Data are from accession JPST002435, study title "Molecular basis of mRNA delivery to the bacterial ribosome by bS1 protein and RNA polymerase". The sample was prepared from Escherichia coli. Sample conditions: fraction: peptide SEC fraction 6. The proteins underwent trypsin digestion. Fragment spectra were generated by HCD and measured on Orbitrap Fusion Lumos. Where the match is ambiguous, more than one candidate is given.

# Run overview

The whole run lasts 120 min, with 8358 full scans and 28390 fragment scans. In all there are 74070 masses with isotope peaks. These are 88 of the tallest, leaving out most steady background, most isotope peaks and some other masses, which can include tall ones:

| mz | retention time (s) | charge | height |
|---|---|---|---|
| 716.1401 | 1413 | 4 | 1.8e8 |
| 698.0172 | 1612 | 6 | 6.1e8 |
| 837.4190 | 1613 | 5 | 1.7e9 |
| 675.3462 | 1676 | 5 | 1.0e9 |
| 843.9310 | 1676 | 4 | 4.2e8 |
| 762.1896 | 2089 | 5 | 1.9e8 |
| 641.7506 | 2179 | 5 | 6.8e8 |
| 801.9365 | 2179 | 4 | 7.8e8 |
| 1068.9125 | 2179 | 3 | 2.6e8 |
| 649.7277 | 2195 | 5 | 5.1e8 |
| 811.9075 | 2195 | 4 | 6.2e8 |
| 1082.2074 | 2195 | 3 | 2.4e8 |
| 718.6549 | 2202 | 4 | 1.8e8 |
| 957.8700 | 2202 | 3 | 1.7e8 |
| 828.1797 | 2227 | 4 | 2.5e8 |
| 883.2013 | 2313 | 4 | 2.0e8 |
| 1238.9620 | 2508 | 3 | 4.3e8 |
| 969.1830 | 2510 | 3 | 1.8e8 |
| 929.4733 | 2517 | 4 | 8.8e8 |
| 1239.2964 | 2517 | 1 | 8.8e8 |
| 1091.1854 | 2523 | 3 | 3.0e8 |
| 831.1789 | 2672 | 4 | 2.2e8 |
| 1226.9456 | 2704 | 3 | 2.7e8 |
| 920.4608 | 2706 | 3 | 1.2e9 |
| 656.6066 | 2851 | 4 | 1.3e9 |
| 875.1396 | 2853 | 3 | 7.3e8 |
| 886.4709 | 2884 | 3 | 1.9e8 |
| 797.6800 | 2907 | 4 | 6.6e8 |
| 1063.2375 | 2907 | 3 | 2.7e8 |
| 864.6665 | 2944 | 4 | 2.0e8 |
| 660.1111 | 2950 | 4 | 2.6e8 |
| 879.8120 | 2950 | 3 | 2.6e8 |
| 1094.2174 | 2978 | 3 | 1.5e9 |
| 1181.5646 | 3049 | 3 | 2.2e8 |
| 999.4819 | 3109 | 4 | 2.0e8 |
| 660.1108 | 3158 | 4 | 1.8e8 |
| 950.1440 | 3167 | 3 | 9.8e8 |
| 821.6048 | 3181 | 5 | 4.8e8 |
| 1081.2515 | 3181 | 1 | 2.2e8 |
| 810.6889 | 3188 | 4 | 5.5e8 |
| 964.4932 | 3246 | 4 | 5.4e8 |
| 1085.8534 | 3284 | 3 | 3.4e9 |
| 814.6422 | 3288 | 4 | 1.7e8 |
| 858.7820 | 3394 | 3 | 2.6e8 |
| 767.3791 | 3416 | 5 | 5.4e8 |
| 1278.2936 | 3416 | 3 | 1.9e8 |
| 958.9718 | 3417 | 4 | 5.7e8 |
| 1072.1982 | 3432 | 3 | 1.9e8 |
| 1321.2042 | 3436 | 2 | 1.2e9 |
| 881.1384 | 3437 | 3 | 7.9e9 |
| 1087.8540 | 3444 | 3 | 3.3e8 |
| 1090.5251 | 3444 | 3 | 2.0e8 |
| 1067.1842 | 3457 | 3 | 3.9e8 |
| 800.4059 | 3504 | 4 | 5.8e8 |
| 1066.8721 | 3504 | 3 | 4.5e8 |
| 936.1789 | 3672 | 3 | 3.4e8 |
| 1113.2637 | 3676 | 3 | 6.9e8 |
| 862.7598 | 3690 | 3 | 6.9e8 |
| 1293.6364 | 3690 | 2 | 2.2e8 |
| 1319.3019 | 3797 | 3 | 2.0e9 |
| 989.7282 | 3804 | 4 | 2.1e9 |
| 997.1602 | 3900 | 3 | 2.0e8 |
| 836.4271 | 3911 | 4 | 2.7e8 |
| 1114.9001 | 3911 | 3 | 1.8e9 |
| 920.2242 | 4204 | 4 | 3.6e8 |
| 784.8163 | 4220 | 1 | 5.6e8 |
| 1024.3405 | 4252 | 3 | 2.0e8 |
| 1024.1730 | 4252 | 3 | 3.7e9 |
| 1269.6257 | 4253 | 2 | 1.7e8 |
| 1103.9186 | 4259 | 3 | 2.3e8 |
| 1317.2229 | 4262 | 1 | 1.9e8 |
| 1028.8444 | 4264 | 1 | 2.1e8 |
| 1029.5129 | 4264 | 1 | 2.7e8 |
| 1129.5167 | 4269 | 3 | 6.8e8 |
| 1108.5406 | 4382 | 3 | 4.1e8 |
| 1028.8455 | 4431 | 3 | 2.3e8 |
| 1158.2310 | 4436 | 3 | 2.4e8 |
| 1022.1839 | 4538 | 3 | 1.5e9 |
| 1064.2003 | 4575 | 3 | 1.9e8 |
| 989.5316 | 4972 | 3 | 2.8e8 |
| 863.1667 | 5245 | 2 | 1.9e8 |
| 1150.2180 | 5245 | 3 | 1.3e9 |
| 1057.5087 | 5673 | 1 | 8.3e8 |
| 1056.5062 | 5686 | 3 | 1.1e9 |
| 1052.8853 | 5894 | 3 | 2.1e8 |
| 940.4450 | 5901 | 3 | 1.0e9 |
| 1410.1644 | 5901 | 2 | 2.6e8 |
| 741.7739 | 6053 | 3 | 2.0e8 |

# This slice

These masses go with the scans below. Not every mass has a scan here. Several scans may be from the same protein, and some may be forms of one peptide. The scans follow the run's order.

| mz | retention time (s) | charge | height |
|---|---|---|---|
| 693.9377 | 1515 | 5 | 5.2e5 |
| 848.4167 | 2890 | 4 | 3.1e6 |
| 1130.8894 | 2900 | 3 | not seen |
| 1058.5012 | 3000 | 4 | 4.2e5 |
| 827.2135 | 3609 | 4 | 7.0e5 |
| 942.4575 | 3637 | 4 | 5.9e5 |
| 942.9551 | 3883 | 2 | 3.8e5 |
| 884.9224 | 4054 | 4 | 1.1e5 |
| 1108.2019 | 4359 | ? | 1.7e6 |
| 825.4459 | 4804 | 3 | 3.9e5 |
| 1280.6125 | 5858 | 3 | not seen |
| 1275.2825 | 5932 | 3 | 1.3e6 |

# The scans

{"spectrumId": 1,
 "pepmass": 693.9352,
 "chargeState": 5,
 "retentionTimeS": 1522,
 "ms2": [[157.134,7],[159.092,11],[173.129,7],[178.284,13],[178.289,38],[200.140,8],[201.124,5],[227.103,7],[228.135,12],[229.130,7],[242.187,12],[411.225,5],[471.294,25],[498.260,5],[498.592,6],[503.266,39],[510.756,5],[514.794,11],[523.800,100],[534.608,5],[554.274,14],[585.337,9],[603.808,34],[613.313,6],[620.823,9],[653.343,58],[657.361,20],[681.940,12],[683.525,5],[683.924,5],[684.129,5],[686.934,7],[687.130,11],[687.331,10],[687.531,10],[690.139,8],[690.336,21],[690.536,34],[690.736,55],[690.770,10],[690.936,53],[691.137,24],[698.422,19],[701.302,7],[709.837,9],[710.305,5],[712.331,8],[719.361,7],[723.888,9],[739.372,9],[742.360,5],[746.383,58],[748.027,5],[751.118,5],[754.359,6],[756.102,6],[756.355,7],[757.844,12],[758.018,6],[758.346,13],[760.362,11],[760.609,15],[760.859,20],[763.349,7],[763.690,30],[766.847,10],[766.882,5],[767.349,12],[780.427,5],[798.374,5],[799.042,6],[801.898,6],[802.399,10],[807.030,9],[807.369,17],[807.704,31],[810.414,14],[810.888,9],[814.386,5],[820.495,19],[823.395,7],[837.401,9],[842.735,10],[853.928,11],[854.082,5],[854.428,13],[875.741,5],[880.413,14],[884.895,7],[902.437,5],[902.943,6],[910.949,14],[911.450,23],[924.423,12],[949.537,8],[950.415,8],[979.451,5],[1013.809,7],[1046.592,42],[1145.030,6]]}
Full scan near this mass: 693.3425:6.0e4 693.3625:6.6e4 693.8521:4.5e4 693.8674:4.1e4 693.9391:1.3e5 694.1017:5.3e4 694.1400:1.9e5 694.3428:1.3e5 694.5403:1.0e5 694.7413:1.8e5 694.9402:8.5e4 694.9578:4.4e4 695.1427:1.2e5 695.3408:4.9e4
Candidate peptides: unknown

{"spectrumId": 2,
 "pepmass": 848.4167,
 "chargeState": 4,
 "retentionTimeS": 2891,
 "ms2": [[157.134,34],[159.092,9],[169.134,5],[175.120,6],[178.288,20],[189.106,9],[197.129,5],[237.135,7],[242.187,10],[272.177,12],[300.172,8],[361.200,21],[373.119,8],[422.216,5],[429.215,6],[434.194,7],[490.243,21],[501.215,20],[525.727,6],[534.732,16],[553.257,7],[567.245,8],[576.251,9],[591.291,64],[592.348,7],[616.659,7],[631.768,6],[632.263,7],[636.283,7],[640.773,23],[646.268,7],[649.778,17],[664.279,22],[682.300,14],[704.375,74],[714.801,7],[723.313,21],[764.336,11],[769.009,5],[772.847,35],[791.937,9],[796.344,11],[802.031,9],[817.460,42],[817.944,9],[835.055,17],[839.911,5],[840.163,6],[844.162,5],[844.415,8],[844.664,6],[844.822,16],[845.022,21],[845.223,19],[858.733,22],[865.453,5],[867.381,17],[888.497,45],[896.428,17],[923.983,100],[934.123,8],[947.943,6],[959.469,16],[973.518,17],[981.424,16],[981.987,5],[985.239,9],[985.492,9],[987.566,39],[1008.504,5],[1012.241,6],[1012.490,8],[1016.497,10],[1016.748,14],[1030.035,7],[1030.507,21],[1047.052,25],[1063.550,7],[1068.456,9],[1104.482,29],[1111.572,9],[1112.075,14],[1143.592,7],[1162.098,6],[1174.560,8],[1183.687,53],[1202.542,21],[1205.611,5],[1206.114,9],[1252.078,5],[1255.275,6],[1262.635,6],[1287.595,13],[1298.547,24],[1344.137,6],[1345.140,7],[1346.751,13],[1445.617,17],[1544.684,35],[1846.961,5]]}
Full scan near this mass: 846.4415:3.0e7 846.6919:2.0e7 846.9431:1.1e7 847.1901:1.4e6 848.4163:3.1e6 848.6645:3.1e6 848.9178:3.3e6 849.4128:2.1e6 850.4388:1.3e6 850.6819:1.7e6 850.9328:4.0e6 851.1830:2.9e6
Candidate peptides:
1. HVANMENANSTEFVPDC(+57.02)KYPVVALITEWR (99%)
Protein: CTP synthase (pyrG, P0A7E7)
Explained peaks: 175.120 y1 | 361.200 y2 | 490.243 y3 | 591.291 y4 | 704.375 y5 | 817.460 y6 | 888.497 y7 | 987.566 y8 | 1183.687 y10 | 592.348 y10^2 | 1346.751 y11 | 817.944 y13^2 | 1846.961 y15 | 923.983 y15^2 | 973.518 y16^2 | 1047.052 y17^2 | 1111.572 y18^2 | 1162.098 y19^2 | 1205.611 y20^2 | 1262.635 y21^2 | 237.135 b2 | 422.216 b4 | 553.257 b5 | 682.300 b6 | 796.344 b7 | 867.381 b8 | 434.194 b8^2 | 981.424 b9 | 1068.456 b10 | 534.732 b10^2 | 1298.547 b12 | 649.778 b12^2 | 1445.617 b13 | 723.313 b13^2 | 1544.684 b14 | 772.847 b14^2 | 1104.482 b19^2 | 769.009 b20^3 | 1202.542 b21^2 | 802.031 b21^3 | 1252.078 b22^2 | 835.055 b22^3 | 1287.595 b23^2 | 858.733 b23^3 | 1344.137 b24^2 | 896.428 b24^3 | 934.123 b25^3 | 525.727 b10-18^2 | 576.251 b11-18^2 | 640.773 b12-18^2 | 714.801 b13-17^2 | 764.336 b14-17^2 | 844.162 prec-17^4 | 169.134 internal-VP-28 | 197.129 internal-VP | 373.119 internal-PDC(+57.02) | 501.215 internal-PDC(+57.02)K | 664.279 internal-PDC(+57.02)KY | 159.092 imm W | 844.415 prec-17^4 iso1 | 844.664 prec-17^4 iso2 | 1112.075 y18^2 iso1 | 1206.114 y20^2 iso1

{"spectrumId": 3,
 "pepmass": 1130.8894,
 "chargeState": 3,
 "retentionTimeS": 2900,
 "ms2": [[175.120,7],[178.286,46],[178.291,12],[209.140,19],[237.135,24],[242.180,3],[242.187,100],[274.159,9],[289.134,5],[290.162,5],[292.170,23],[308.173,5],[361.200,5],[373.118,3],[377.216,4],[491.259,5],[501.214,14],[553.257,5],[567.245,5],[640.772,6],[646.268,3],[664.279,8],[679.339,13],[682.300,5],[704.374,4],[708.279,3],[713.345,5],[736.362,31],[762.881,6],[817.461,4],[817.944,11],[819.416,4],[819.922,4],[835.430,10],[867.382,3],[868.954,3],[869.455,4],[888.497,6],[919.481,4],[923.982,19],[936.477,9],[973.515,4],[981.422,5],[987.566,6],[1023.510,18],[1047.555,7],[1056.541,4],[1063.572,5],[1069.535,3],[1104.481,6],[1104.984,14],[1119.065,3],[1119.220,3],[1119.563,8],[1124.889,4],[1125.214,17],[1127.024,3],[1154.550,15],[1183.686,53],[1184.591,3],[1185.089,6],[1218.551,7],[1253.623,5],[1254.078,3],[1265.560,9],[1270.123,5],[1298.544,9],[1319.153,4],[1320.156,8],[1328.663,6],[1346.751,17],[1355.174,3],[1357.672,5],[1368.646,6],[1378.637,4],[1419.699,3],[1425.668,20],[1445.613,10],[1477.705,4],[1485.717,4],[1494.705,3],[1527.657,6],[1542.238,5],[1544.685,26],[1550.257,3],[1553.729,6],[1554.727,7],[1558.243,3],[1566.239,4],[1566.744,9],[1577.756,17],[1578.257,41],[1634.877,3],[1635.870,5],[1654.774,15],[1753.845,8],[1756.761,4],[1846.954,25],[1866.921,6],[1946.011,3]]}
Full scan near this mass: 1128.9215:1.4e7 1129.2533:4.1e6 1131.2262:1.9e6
Same neutral mass as scan 2, in a different charge state and at about the same time. Recurring here: that scan's y7, y8, y10, y11, y13^2, y15, y15^2 and y16^2.
Candidate peptides:
1. HVANMENANSTEFVPDC(+57.02)KYPVVALITEWR (99%)
Protein: CTP synthase (pyrG, P0A7E7)
Explained peaks: 175.120 y1 | 361.200 y2 | 704.374 y5 | 817.461 y6 | 888.497 y7 | 987.566 y8 | 1183.686 y10 | 1346.751 y11 | 1634.877 y13 | 817.944 y13^2 | 1846.954 y15 | 923.982 y15^2 | 1946.011 y16 | 973.515 y16^2 | 1355.174 y23^2 | 1419.699 y24^2 | 1542.238 y26^2 | 1577.756 y27^2 | 237.135 b2 | 308.173 b3 | 553.257 b5 | 682.300 b6 | 867.382 b8 | 981.422 b9 | 1298.544 b12 | 1445.613 b13 | 1544.685 b14 | 1756.761 b16 | 1104.481 b19^2 | 1253.623 y21-18^2 | 290.162 b3-18 | 640.772 b12-18^2 | 1527.657 b14-17 | 209.140 a2 | 1124.889 prec-18^3 | 1125.214 prec-17^3 | 373.118 internal-PDC(+57.02) | 501.214 internal-PDC(+57.02)K | 664.279 internal-PDC(+57.02)KY | 1104.984 b19^2 iso1 | 1578.257 y27^2 iso1 | 1635.870 y13 iso1

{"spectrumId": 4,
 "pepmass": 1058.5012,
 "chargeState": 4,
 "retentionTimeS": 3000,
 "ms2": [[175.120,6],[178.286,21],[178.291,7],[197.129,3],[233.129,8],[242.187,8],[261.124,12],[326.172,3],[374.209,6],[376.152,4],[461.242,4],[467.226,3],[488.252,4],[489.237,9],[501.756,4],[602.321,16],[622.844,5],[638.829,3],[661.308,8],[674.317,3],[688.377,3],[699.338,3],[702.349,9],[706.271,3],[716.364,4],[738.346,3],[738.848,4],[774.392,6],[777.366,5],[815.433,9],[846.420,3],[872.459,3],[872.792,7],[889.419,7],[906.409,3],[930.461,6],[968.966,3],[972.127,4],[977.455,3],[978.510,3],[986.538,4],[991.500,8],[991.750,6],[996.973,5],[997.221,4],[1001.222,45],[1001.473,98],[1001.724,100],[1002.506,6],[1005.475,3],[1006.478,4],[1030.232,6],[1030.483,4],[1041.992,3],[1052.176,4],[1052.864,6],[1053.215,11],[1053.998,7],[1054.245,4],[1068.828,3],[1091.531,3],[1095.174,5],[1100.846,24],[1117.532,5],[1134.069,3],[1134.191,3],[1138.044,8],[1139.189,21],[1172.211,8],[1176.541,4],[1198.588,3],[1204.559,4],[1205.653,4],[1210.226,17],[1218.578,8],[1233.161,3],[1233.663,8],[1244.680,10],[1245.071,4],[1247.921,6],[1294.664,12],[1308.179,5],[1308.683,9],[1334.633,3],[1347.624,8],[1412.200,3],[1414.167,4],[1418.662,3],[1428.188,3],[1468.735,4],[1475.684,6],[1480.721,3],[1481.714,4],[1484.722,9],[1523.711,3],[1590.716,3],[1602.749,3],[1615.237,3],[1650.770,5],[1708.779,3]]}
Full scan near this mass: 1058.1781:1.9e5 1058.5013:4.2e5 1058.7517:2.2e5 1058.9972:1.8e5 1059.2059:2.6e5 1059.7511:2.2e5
Candidate peptides:
1. LDPYINVDPGTMSPIQHGEVFVTEDGAETDLDLGHYER picked at isotope +1 (90%)
Protein: CTP synthase (pyrG, P0A7E7)
Explained peaks: 175.120 y1 | 467.226 y3 | 661.308 y5 | 774.392 y6 | 889.419 y7 | 1002.506 y8 | 501.756 y8^2 | 1117.532 y9 | 1218.578 y10 | 1347.624 y11 | 674.317 y11^2 | 1418.662 y12 | 1475.684 y13 | 738.346 y13^2 | 1590.716 y14 | 1176.541 y21^2 | 1245.071 y22^2 | 1414.167 y25^2 | 972.127 y26^3 | 1650.770 y30^2 | 1100.846 y30^3 | 1139.189 y31^3 | 1172.211 y32^3 | 1210.226 y33^3 | 1247.921 y34^3 | 1334.633 y36^3 | 1001.222 y36^4 | 326.172 b3 | 489.237 b4 | 602.321 b5 | 716.364 b6 | 815.433 b7 | 930.461 b8 | 699.338 b6-17 | 461.242 a4 | 1053.998 prec-17^4 | 374.209 internal-PYI | 376.152 internal-DPY | 488.252 internal-PYIN | 702.349 internal-PYINVD | 738.848 y13^2 iso1 | 1001.473 y36^4 iso1 | 1001.724 y36^4 iso2 | 1054.245 prec-17^4 iso1

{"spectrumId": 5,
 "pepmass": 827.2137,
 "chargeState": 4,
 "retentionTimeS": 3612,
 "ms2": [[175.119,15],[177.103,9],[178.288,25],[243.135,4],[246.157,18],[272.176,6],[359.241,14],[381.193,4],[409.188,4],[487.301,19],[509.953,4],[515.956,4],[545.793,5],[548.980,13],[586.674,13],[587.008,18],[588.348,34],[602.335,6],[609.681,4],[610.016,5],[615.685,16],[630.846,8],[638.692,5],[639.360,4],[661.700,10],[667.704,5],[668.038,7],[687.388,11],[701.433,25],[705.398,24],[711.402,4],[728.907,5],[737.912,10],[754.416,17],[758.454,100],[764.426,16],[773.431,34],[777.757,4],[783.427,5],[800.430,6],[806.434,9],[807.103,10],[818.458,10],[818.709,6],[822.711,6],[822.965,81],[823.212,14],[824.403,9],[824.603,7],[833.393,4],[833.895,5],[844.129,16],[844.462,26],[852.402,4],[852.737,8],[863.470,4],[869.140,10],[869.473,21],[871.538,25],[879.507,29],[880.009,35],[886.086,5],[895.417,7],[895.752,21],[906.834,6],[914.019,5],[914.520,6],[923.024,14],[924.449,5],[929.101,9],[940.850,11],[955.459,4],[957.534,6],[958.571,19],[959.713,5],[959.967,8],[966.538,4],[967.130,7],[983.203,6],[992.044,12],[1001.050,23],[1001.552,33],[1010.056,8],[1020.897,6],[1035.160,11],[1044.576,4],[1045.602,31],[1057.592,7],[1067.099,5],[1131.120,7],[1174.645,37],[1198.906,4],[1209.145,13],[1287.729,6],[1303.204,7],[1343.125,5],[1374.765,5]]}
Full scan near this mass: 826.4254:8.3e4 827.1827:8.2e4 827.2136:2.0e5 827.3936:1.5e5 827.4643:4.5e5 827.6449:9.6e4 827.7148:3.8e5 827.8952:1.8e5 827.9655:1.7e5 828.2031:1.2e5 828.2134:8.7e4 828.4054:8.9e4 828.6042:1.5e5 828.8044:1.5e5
Candidate peptides:
1. VREQVQAAHALGLTAVISSSIESSLGLTQLAR (99%)
Protein: o-succinylbenzoate synthase (menC, P58484)
Explained peaks: 175.119 y1 | 246.157 y2 | 359.241 y3 | 487.301 y4 | 588.348 y5 | 701.433 y6 | 758.454 y7 | 871.538 y8 | 958.571 y9 | 1045.602 y10 | 1174.645 y11 | 1287.729 y12 | 1374.765 y13 | 545.793 b10^2 | 602.335 b11^2 | 630.846 b12^2 | 687.388 b13^2 | 737.912 b14^2 | 773.431 b15^2 | 515.956 b15^3 | 822.965 b16^2 | 548.980 b16^3 | 879.507 b17^2 | 586.674 b17^3 | 923.024 b18^2 | 615.685 b18^3 | 966.538 b19^2 | 1010.056 b20^2 | 711.402 b21^3 | 1131.120 b22^2 | 754.416 b22^3 | 783.427 b23^3 | 1303.204 b26^2 | 869.140 b26^3 | 906.834 b27^3 | 983.203 b29^3 | 1020.897 b30^3 | 1044.576 b31^3 | 728.907 b14-18^2 | 764.426 b15-18^2 | 914.019 b18-18^2 | 957.534 b19-18^2 | 1001.050 b20-18^2 | 1001.552 b20-17^2 | 1057.592 b21-18^2 | 1209.145 b24-18^2 | 822.711 prec-18^4 | 243.135 internal-IE | 587.008 b17^3 iso1 | 869.473 b26^3 iso1 | 880.009 b17^2 iso1 | 914.520 b18-18^2 iso1

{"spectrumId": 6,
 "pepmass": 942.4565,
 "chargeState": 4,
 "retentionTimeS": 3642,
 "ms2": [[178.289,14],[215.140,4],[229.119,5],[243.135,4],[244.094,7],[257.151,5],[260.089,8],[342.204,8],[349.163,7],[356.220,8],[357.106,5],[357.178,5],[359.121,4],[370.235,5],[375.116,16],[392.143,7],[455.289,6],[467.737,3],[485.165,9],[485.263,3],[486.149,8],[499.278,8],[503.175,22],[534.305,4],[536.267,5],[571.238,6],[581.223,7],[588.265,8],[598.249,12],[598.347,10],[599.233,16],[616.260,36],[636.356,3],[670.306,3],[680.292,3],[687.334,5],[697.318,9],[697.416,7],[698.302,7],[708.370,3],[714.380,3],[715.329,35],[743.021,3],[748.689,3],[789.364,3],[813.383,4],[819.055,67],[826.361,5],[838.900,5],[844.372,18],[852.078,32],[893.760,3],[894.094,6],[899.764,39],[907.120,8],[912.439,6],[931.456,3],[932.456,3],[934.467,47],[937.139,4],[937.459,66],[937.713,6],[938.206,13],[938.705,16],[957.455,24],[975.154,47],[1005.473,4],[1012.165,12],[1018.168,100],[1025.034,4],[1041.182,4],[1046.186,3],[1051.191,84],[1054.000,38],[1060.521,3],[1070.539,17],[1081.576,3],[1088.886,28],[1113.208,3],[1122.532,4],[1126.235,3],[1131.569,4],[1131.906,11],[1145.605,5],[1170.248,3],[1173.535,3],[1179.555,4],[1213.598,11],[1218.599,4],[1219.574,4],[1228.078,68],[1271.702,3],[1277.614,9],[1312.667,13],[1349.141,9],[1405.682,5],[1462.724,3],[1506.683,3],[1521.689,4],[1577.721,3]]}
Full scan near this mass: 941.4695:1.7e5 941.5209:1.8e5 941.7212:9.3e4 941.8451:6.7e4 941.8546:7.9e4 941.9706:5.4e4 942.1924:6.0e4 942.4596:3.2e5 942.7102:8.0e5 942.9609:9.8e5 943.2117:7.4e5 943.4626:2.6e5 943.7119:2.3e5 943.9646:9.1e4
Candidate peptides:
1. SGDDQLVEIIE(+14.02)VPNHPWFVAC(+57.02)QFHPEFTSTPR (90%)
Protein: CTP synthase (pyrG, P0A7E7)
Explained peaks: 708.370 y6 | 934.467 y8 | 467.737 y8^2 | 536.267 y9^2 | 1218.599 y10 | 1506.683 y12 | 1577.721 y13 | 789.364 y13^2 | 838.900 y14^2 | 912.439 y15^2 | 1005.473 y16^2 | 1054.000 y17^2 | 1122.532 y18^2 | 748.689 y18^3 | 1179.555 y19^2 | 1228.078 y20^2 | 819.055 y20^3 | 1277.614 y21^2 | 852.078 y21^3 | 1349.141 y22^2 | 899.764 y22^3 | 1405.682 y23^2 | 937.459 y23^3 | 975.154 y24^3 | 1018.168 y25^3 | 1051.191 y26^3 | 1088.886 y27^3 | 1131.569 y28^3 | 260.089 b3 | 375.116 b4 | 503.175 b5 | 616.260 b6 | 715.329 b7 | 844.372 b8 | 957.455 b9 | 1070.539 b10 | 1213.598 b11 | 1312.667 b12 | 1219.574 y20-17^2 | 357.106 b4-18 | 485.165 b5-18 | 486.149 b5-17 | 598.249 b6-18 | 599.233 b6-17 | 697.318 b7-18 | 698.302 b7-17 | 826.361 b8-18 | 588.265 a6 | 687.334 a7 | 938.206 prec-17^4 | 215.140 internal-EI-28 | 229.119 internal-VE | 243.135 internal-EI | 244.094 internal-DQ | 257.151 internal-IE(+14.02) | 342.204 internal-LVE | 349.163 internal-PNH | 356.220 internal-EII | 357.178 internal-DQL | 359.121 internal-DDQ | 370.235 internal-IIE(+14.02) | 455.289 internal-LVEI | 499.278 internal-EIIE(+14.02) | 1131.906 y28^3 iso1

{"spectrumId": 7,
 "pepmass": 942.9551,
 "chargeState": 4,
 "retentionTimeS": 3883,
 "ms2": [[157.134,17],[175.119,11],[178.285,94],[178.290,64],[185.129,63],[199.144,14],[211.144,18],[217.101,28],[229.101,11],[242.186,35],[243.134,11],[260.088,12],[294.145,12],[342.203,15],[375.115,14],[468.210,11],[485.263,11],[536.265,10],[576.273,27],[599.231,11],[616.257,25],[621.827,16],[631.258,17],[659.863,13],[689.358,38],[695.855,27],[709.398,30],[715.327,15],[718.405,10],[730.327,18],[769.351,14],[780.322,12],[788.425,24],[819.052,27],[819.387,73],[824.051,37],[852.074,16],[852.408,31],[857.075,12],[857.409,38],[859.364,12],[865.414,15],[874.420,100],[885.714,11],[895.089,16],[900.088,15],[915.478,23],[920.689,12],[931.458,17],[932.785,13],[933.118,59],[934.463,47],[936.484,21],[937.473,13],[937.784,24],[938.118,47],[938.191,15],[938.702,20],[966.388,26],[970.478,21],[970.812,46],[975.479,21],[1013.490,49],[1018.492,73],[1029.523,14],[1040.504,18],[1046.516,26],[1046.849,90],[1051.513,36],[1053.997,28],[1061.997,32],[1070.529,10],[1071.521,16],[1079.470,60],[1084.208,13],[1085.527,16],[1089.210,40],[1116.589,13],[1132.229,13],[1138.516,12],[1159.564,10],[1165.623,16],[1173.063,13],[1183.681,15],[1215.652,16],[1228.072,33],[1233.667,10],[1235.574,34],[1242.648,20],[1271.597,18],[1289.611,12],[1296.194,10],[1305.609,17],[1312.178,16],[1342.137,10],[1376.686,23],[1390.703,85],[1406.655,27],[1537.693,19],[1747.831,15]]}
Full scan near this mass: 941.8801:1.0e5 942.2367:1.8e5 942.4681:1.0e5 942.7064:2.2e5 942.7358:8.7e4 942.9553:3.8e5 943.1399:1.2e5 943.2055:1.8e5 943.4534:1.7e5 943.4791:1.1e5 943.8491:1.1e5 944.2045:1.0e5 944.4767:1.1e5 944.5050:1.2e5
Candidate peptides: not identified

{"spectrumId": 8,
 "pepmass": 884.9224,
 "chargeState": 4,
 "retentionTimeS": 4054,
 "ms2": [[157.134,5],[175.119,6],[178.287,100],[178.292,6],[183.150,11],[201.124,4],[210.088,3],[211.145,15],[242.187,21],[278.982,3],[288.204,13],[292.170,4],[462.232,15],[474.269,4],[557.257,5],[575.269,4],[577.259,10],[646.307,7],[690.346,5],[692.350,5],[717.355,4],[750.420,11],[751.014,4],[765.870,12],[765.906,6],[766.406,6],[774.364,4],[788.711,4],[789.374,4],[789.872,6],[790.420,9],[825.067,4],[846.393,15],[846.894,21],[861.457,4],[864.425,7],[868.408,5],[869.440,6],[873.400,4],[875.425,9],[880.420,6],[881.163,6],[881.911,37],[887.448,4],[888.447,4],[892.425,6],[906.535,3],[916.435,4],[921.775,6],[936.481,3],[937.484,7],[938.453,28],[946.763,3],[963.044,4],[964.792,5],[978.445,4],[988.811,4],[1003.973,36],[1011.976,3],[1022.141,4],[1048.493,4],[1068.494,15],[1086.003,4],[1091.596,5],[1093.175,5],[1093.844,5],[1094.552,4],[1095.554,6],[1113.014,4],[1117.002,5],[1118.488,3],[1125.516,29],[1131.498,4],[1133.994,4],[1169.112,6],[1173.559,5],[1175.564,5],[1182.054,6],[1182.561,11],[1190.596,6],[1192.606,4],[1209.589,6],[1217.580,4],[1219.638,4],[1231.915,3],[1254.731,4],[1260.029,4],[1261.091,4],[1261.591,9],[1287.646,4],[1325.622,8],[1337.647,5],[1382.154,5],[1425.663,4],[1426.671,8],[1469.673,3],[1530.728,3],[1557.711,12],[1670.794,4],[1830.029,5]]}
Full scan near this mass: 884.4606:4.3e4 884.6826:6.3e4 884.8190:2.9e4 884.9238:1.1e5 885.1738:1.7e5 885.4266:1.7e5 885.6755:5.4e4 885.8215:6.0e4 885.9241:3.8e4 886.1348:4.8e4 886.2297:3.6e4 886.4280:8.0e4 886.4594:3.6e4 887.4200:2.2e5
Candidate peptides:
1. ATSSDLAQIESALNEMIANNQDREAFNEADIR (99%)
Protein: Galactonate operon transcriptional repressor (dgoR, P31460)
Explained peaks: 175.119 y1 | 288.204 y2 | 474.269 y4 | 717.355 y6 | 864.425 y7 | 789.374 y13^2 | 846.393 y14^2 | 881.911 y15^2 | 938.453 y16^2 | 1003.973 y17^2 | 1068.494 y18^2 | 1125.516 y19^2 | 1182.054 y20^2 | 1217.580 y21^2 | 1261.091 y22^2 | 1325.622 y23^2 | 1382.154 y24^2 | 921.775 y24^3 | 575.269 b6 | 646.307 b7 | 774.364 b8 | 887.448 b9 | 1287.646 b13 | 1530.728 b15 | 873.400 y15-17^2 | 1117.002 y19-17^2 | 557.257 b6-18 | 869.440 b9-18 | 880.420 prec-18^4 | 789.872 y13^2 iso1 | 846.894 y14^2 iso1 | 888.447 b9 iso1 | 1182.561 y20^2 iso1 | 1261.591 y22^2 iso1

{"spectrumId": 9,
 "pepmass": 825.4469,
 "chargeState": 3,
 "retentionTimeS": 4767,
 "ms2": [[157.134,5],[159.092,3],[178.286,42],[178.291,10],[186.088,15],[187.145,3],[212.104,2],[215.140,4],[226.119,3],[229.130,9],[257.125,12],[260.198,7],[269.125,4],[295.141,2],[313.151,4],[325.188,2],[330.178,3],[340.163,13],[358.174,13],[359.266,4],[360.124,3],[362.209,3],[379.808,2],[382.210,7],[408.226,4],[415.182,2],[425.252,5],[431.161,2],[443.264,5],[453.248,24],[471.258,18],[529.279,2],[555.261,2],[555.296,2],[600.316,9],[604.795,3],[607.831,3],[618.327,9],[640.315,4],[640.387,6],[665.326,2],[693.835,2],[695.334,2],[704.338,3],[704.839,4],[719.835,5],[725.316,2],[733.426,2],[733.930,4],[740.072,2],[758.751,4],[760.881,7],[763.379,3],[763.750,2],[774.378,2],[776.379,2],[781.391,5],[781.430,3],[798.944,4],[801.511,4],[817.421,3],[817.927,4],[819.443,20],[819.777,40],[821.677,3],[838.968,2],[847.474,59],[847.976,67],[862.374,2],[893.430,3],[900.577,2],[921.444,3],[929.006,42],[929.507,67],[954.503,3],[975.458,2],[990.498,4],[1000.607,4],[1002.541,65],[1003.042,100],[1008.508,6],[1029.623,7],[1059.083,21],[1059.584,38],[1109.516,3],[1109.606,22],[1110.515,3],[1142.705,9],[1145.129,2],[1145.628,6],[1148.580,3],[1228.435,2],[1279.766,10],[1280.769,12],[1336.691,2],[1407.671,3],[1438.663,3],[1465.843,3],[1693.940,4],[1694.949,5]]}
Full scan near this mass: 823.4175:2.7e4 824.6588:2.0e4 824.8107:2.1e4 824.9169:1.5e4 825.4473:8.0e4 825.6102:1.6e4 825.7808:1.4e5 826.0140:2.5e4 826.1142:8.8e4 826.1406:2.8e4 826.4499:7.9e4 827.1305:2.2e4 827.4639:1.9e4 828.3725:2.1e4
Candidate peptides:
1. GGAATLFYPMWHLEVESLLVLK (99%)
Protein: Ribonucleoside-diphosphate reductase 1 subunit alpha (nrdA, P00452)
Explained peaks: 260.198 y2 | 359.266 y3 | 801.511 y7 | 900.577 y8 | 1029.623 y9 | 1142.705 y10 | 1279.766 y11 | 640.387 y11^2 | 1465.843 y12 | 733.426 y12^2 | 798.944 y13^2 | 1693.940 y14 | 847.474 y14^2 | 929.006 y15^2 | 1002.541 y16^2 | 1059.083 y17^2 | 1109.606 y18^2 | 1145.129 y19^2 | 763.750 y19^3 | 186.088 b3 | 257.125 b4 | 358.174 b5 | 471.258 b6 | 618.327 b7 | 781.391 b8 | 838.968 y14-17^2 | 340.163 b5-18 | 453.248 b6-18 | 600.316 b7-18 | 763.379 b8-18 | 229.130 a4 | 330.178 a5 | 443.264 a6 | 819.443 prec-18^3 | 819.777 prec-17^3 | 187.145 internal-TL-28 | 215.140 internal-TL | 362.209 internal-TLF | 415.182 internal-PMW | 665.326 internal-PMWHL | 159.092 imm W | 733.930 y12^2 iso1 | 847.976 y14^2 iso1 | 929.507 y15^2 iso1 | 1003.042 y16^2 iso1 | 1059.584 y17^2 iso1 | 1145.628 y19^2 iso1 | 1280.769 y11 iso1 | 1694.949 y14 iso1

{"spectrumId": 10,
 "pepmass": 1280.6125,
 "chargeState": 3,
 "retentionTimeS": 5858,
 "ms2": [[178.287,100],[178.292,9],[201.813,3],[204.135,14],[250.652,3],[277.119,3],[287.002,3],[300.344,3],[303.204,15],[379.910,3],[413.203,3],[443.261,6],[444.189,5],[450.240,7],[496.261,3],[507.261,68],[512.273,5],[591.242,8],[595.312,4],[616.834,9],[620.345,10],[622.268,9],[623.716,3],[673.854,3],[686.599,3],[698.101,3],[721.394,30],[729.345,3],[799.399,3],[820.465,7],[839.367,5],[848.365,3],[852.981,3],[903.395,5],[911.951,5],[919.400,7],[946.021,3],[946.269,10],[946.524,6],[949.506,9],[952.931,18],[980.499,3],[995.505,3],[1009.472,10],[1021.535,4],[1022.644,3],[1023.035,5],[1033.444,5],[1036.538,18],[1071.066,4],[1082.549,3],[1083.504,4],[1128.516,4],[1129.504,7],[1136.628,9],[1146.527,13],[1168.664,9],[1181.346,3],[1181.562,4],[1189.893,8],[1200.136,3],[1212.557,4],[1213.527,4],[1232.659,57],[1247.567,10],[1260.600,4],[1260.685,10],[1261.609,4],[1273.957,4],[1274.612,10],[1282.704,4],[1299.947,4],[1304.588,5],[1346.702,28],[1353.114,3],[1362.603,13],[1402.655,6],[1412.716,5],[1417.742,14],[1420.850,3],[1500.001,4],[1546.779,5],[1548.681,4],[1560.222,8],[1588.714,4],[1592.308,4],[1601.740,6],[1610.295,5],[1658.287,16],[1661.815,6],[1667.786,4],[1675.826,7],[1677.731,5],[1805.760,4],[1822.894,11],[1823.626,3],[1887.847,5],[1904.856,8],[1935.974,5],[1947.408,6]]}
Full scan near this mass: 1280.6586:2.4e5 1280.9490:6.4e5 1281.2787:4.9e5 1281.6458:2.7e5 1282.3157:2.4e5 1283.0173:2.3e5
Candidate peptides:
1. FSLNC(+57.02)PEANLSEWEQVIFEEANPVSEVTIGM(+15.99)VGK (99%)
Protein: CTP synthase (pyrG, P0A7E7)
Explained peaks: 204.135 y2 | 303.204 y3 | 450.240 y4 | 507.261 y5 | 620.345 y6 | 721.394 y7 | 820.465 y8 | 949.506 y9 | 1036.538 y10 | 1232.659 y12 | 616.834 y12^2 | 1346.702 y13 | 673.854 y13^2 | 1417.742 y14 | 1546.779 y15 | 1675.826 y16 | 1822.894 y17 | 911.951 y17^2 | 1935.974 y18 | 622.268 b5 | 848.365 b7 | 919.400 b8 | 1033.444 b9 | 1146.527 b10 | 1362.603 b12 | 1548.681 b13 | 1677.731 b14 | 1904.856 b16 | 443.261 y5-64 | 1168.664 y12-64 | 1282.704 y13-64 | 1128.516 b10-18 | 1129.504 b10-17 | 1274.612 prec-18^3 | 277.119 internal-FE | 413.203 internal-PVSE | 444.189 internal-WEQ | 512.273 internal-PVSEV

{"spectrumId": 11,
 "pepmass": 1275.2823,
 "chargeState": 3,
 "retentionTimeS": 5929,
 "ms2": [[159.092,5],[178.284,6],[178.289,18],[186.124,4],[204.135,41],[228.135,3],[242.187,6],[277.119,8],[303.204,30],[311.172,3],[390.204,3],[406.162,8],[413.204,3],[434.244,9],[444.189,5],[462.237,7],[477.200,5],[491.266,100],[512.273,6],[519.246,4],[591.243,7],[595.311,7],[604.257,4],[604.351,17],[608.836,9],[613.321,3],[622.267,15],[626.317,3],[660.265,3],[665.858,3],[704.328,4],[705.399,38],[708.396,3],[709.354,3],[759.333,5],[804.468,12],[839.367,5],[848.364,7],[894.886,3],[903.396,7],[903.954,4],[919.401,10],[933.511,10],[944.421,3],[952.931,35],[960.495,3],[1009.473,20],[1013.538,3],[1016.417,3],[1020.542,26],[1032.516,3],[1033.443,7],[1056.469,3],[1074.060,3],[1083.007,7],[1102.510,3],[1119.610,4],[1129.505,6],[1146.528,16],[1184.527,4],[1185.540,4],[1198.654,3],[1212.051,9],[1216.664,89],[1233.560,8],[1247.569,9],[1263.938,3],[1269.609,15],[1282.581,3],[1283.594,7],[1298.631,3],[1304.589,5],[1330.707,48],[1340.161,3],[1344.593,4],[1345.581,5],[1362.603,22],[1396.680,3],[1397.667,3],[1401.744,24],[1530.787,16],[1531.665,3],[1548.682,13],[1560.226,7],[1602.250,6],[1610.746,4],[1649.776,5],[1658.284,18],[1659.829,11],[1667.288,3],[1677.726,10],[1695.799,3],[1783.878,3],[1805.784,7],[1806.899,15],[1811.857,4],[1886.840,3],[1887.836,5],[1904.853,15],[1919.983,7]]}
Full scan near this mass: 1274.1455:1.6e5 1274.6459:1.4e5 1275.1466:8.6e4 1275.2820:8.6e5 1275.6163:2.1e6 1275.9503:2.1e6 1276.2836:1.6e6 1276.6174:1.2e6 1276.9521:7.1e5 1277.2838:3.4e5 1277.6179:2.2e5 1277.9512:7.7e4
Against scan 10, the neutral mass is about 15.99 Da lighter. Shared peaks include scan 10's b9, b10, b12, b13, b14, b16, y2 and y3. Moved by the same mass: scan 10's y4 to 434.244, y5 to 491.266, y6 to 604.351, y7 to 705.399, y8 to 804.468.
Candidate peptides:
1. FSLNC(+57.02)PEANLSEWEQVIFEEANPVSEVTIGMVGK (99%)
Protein: CTP synthase (pyrG, P0A7E7)
Explained peaks: 204.135 y2 | 303.204 y3 | 434.244 y4 | 491.266 y5 | 604.351 y6 | 705.399 y7 | 804.468 y8 | 933.511 y9 | 1020.542 y10 | 1119.610 y11 | 1216.664 y12 | 608.836 y12^2 | 1330.707 y13 | 665.858 y13^2 | 1401.744 y14 | 1530.787 y15 | 1659.829 y16 | 1806.899 y17 | 903.954 y17^2 | 1919.983 y18 | 960.495 y18^2 | 1074.060 y20^2 | 462.237 b4 | 622.267 b5 | 848.364 b7 | 919.401 b8 | 1033.443 b9 | 1146.528 b10 | 1233.560 b11 | 1362.603 b12 | 1548.682 b13 | 1677.726 b14 | 1805.784 b15 | 1904.853 b16 | 186.124 y2-18 | 1198.654 y12-18 | 604.257 b5-18 | 1016.417 b9-17 | 1129.505 b10-17 | 1344.593 b12-18 | 1345.581 b12-17 | 1531.665 b13-17 | 1886.840 b16-18 | 1887.836 b16-17 | 1269.609 prec-17^3 | 228.135 internal-LN | 277.119 internal-FE | 311.172 internal-NPV | 390.204 internal-IFE | 406.162 internal-FEE | 413.204 internal-PVSE | 444.189 internal-WEQ | 477.200 internal-FEEA | 512.273 internal-PVSEV | 519.246 internal-IFEE | 613.321 internal-PVSEVT | 159.092 imm W

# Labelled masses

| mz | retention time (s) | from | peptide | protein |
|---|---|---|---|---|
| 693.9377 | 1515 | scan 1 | unlabelled | - |
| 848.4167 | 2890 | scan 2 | HVANMENANSTEFVPDC(+57.02)KYPVVALITEWR | pyrG |
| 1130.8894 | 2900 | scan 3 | HVANMENANSTEFVPDC(+57.02)KYPVVALITEWR | pyrG |
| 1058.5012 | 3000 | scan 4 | LDPYINVDPGTMSPIQHGEVFVTEDGAETDLDLGHYER picked at isotope +1 | pyrG |
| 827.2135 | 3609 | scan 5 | VREQVQAAHALGLTAVISSSIESSLGLTQLAR | menC |
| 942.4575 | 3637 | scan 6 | SGDDQLVEIIE(+14.02)VPNHPWFVAC(+57.02)QFHPEFTSTPR | pyrG |
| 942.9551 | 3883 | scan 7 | unlabelled | - |
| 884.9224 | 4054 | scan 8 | ATSSDLAQIESALNEMIANNQDREAFNEADIR | dgoR |
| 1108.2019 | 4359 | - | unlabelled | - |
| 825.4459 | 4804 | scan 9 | GGAATLFYPMWHLEVESLLVLK | nrdA |
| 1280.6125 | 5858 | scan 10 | FSLNC(+57.02)PEANLSEWEQVIFEEANPVSEVTIGM(+15.99)VGK | pyrG |
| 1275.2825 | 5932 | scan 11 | FSLNC(+57.02)PEANLSEWEQVIFEEANPVSEVTIGMVGK | pyrG |

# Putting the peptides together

- Scans 2, 3, 4, 6, 10 and 11: 4 peptides of CTP synthase (pyrG, P0A7E7). These scans cover residues 41-78, 264-297, 392-420 and 492-523 of its 545 residues.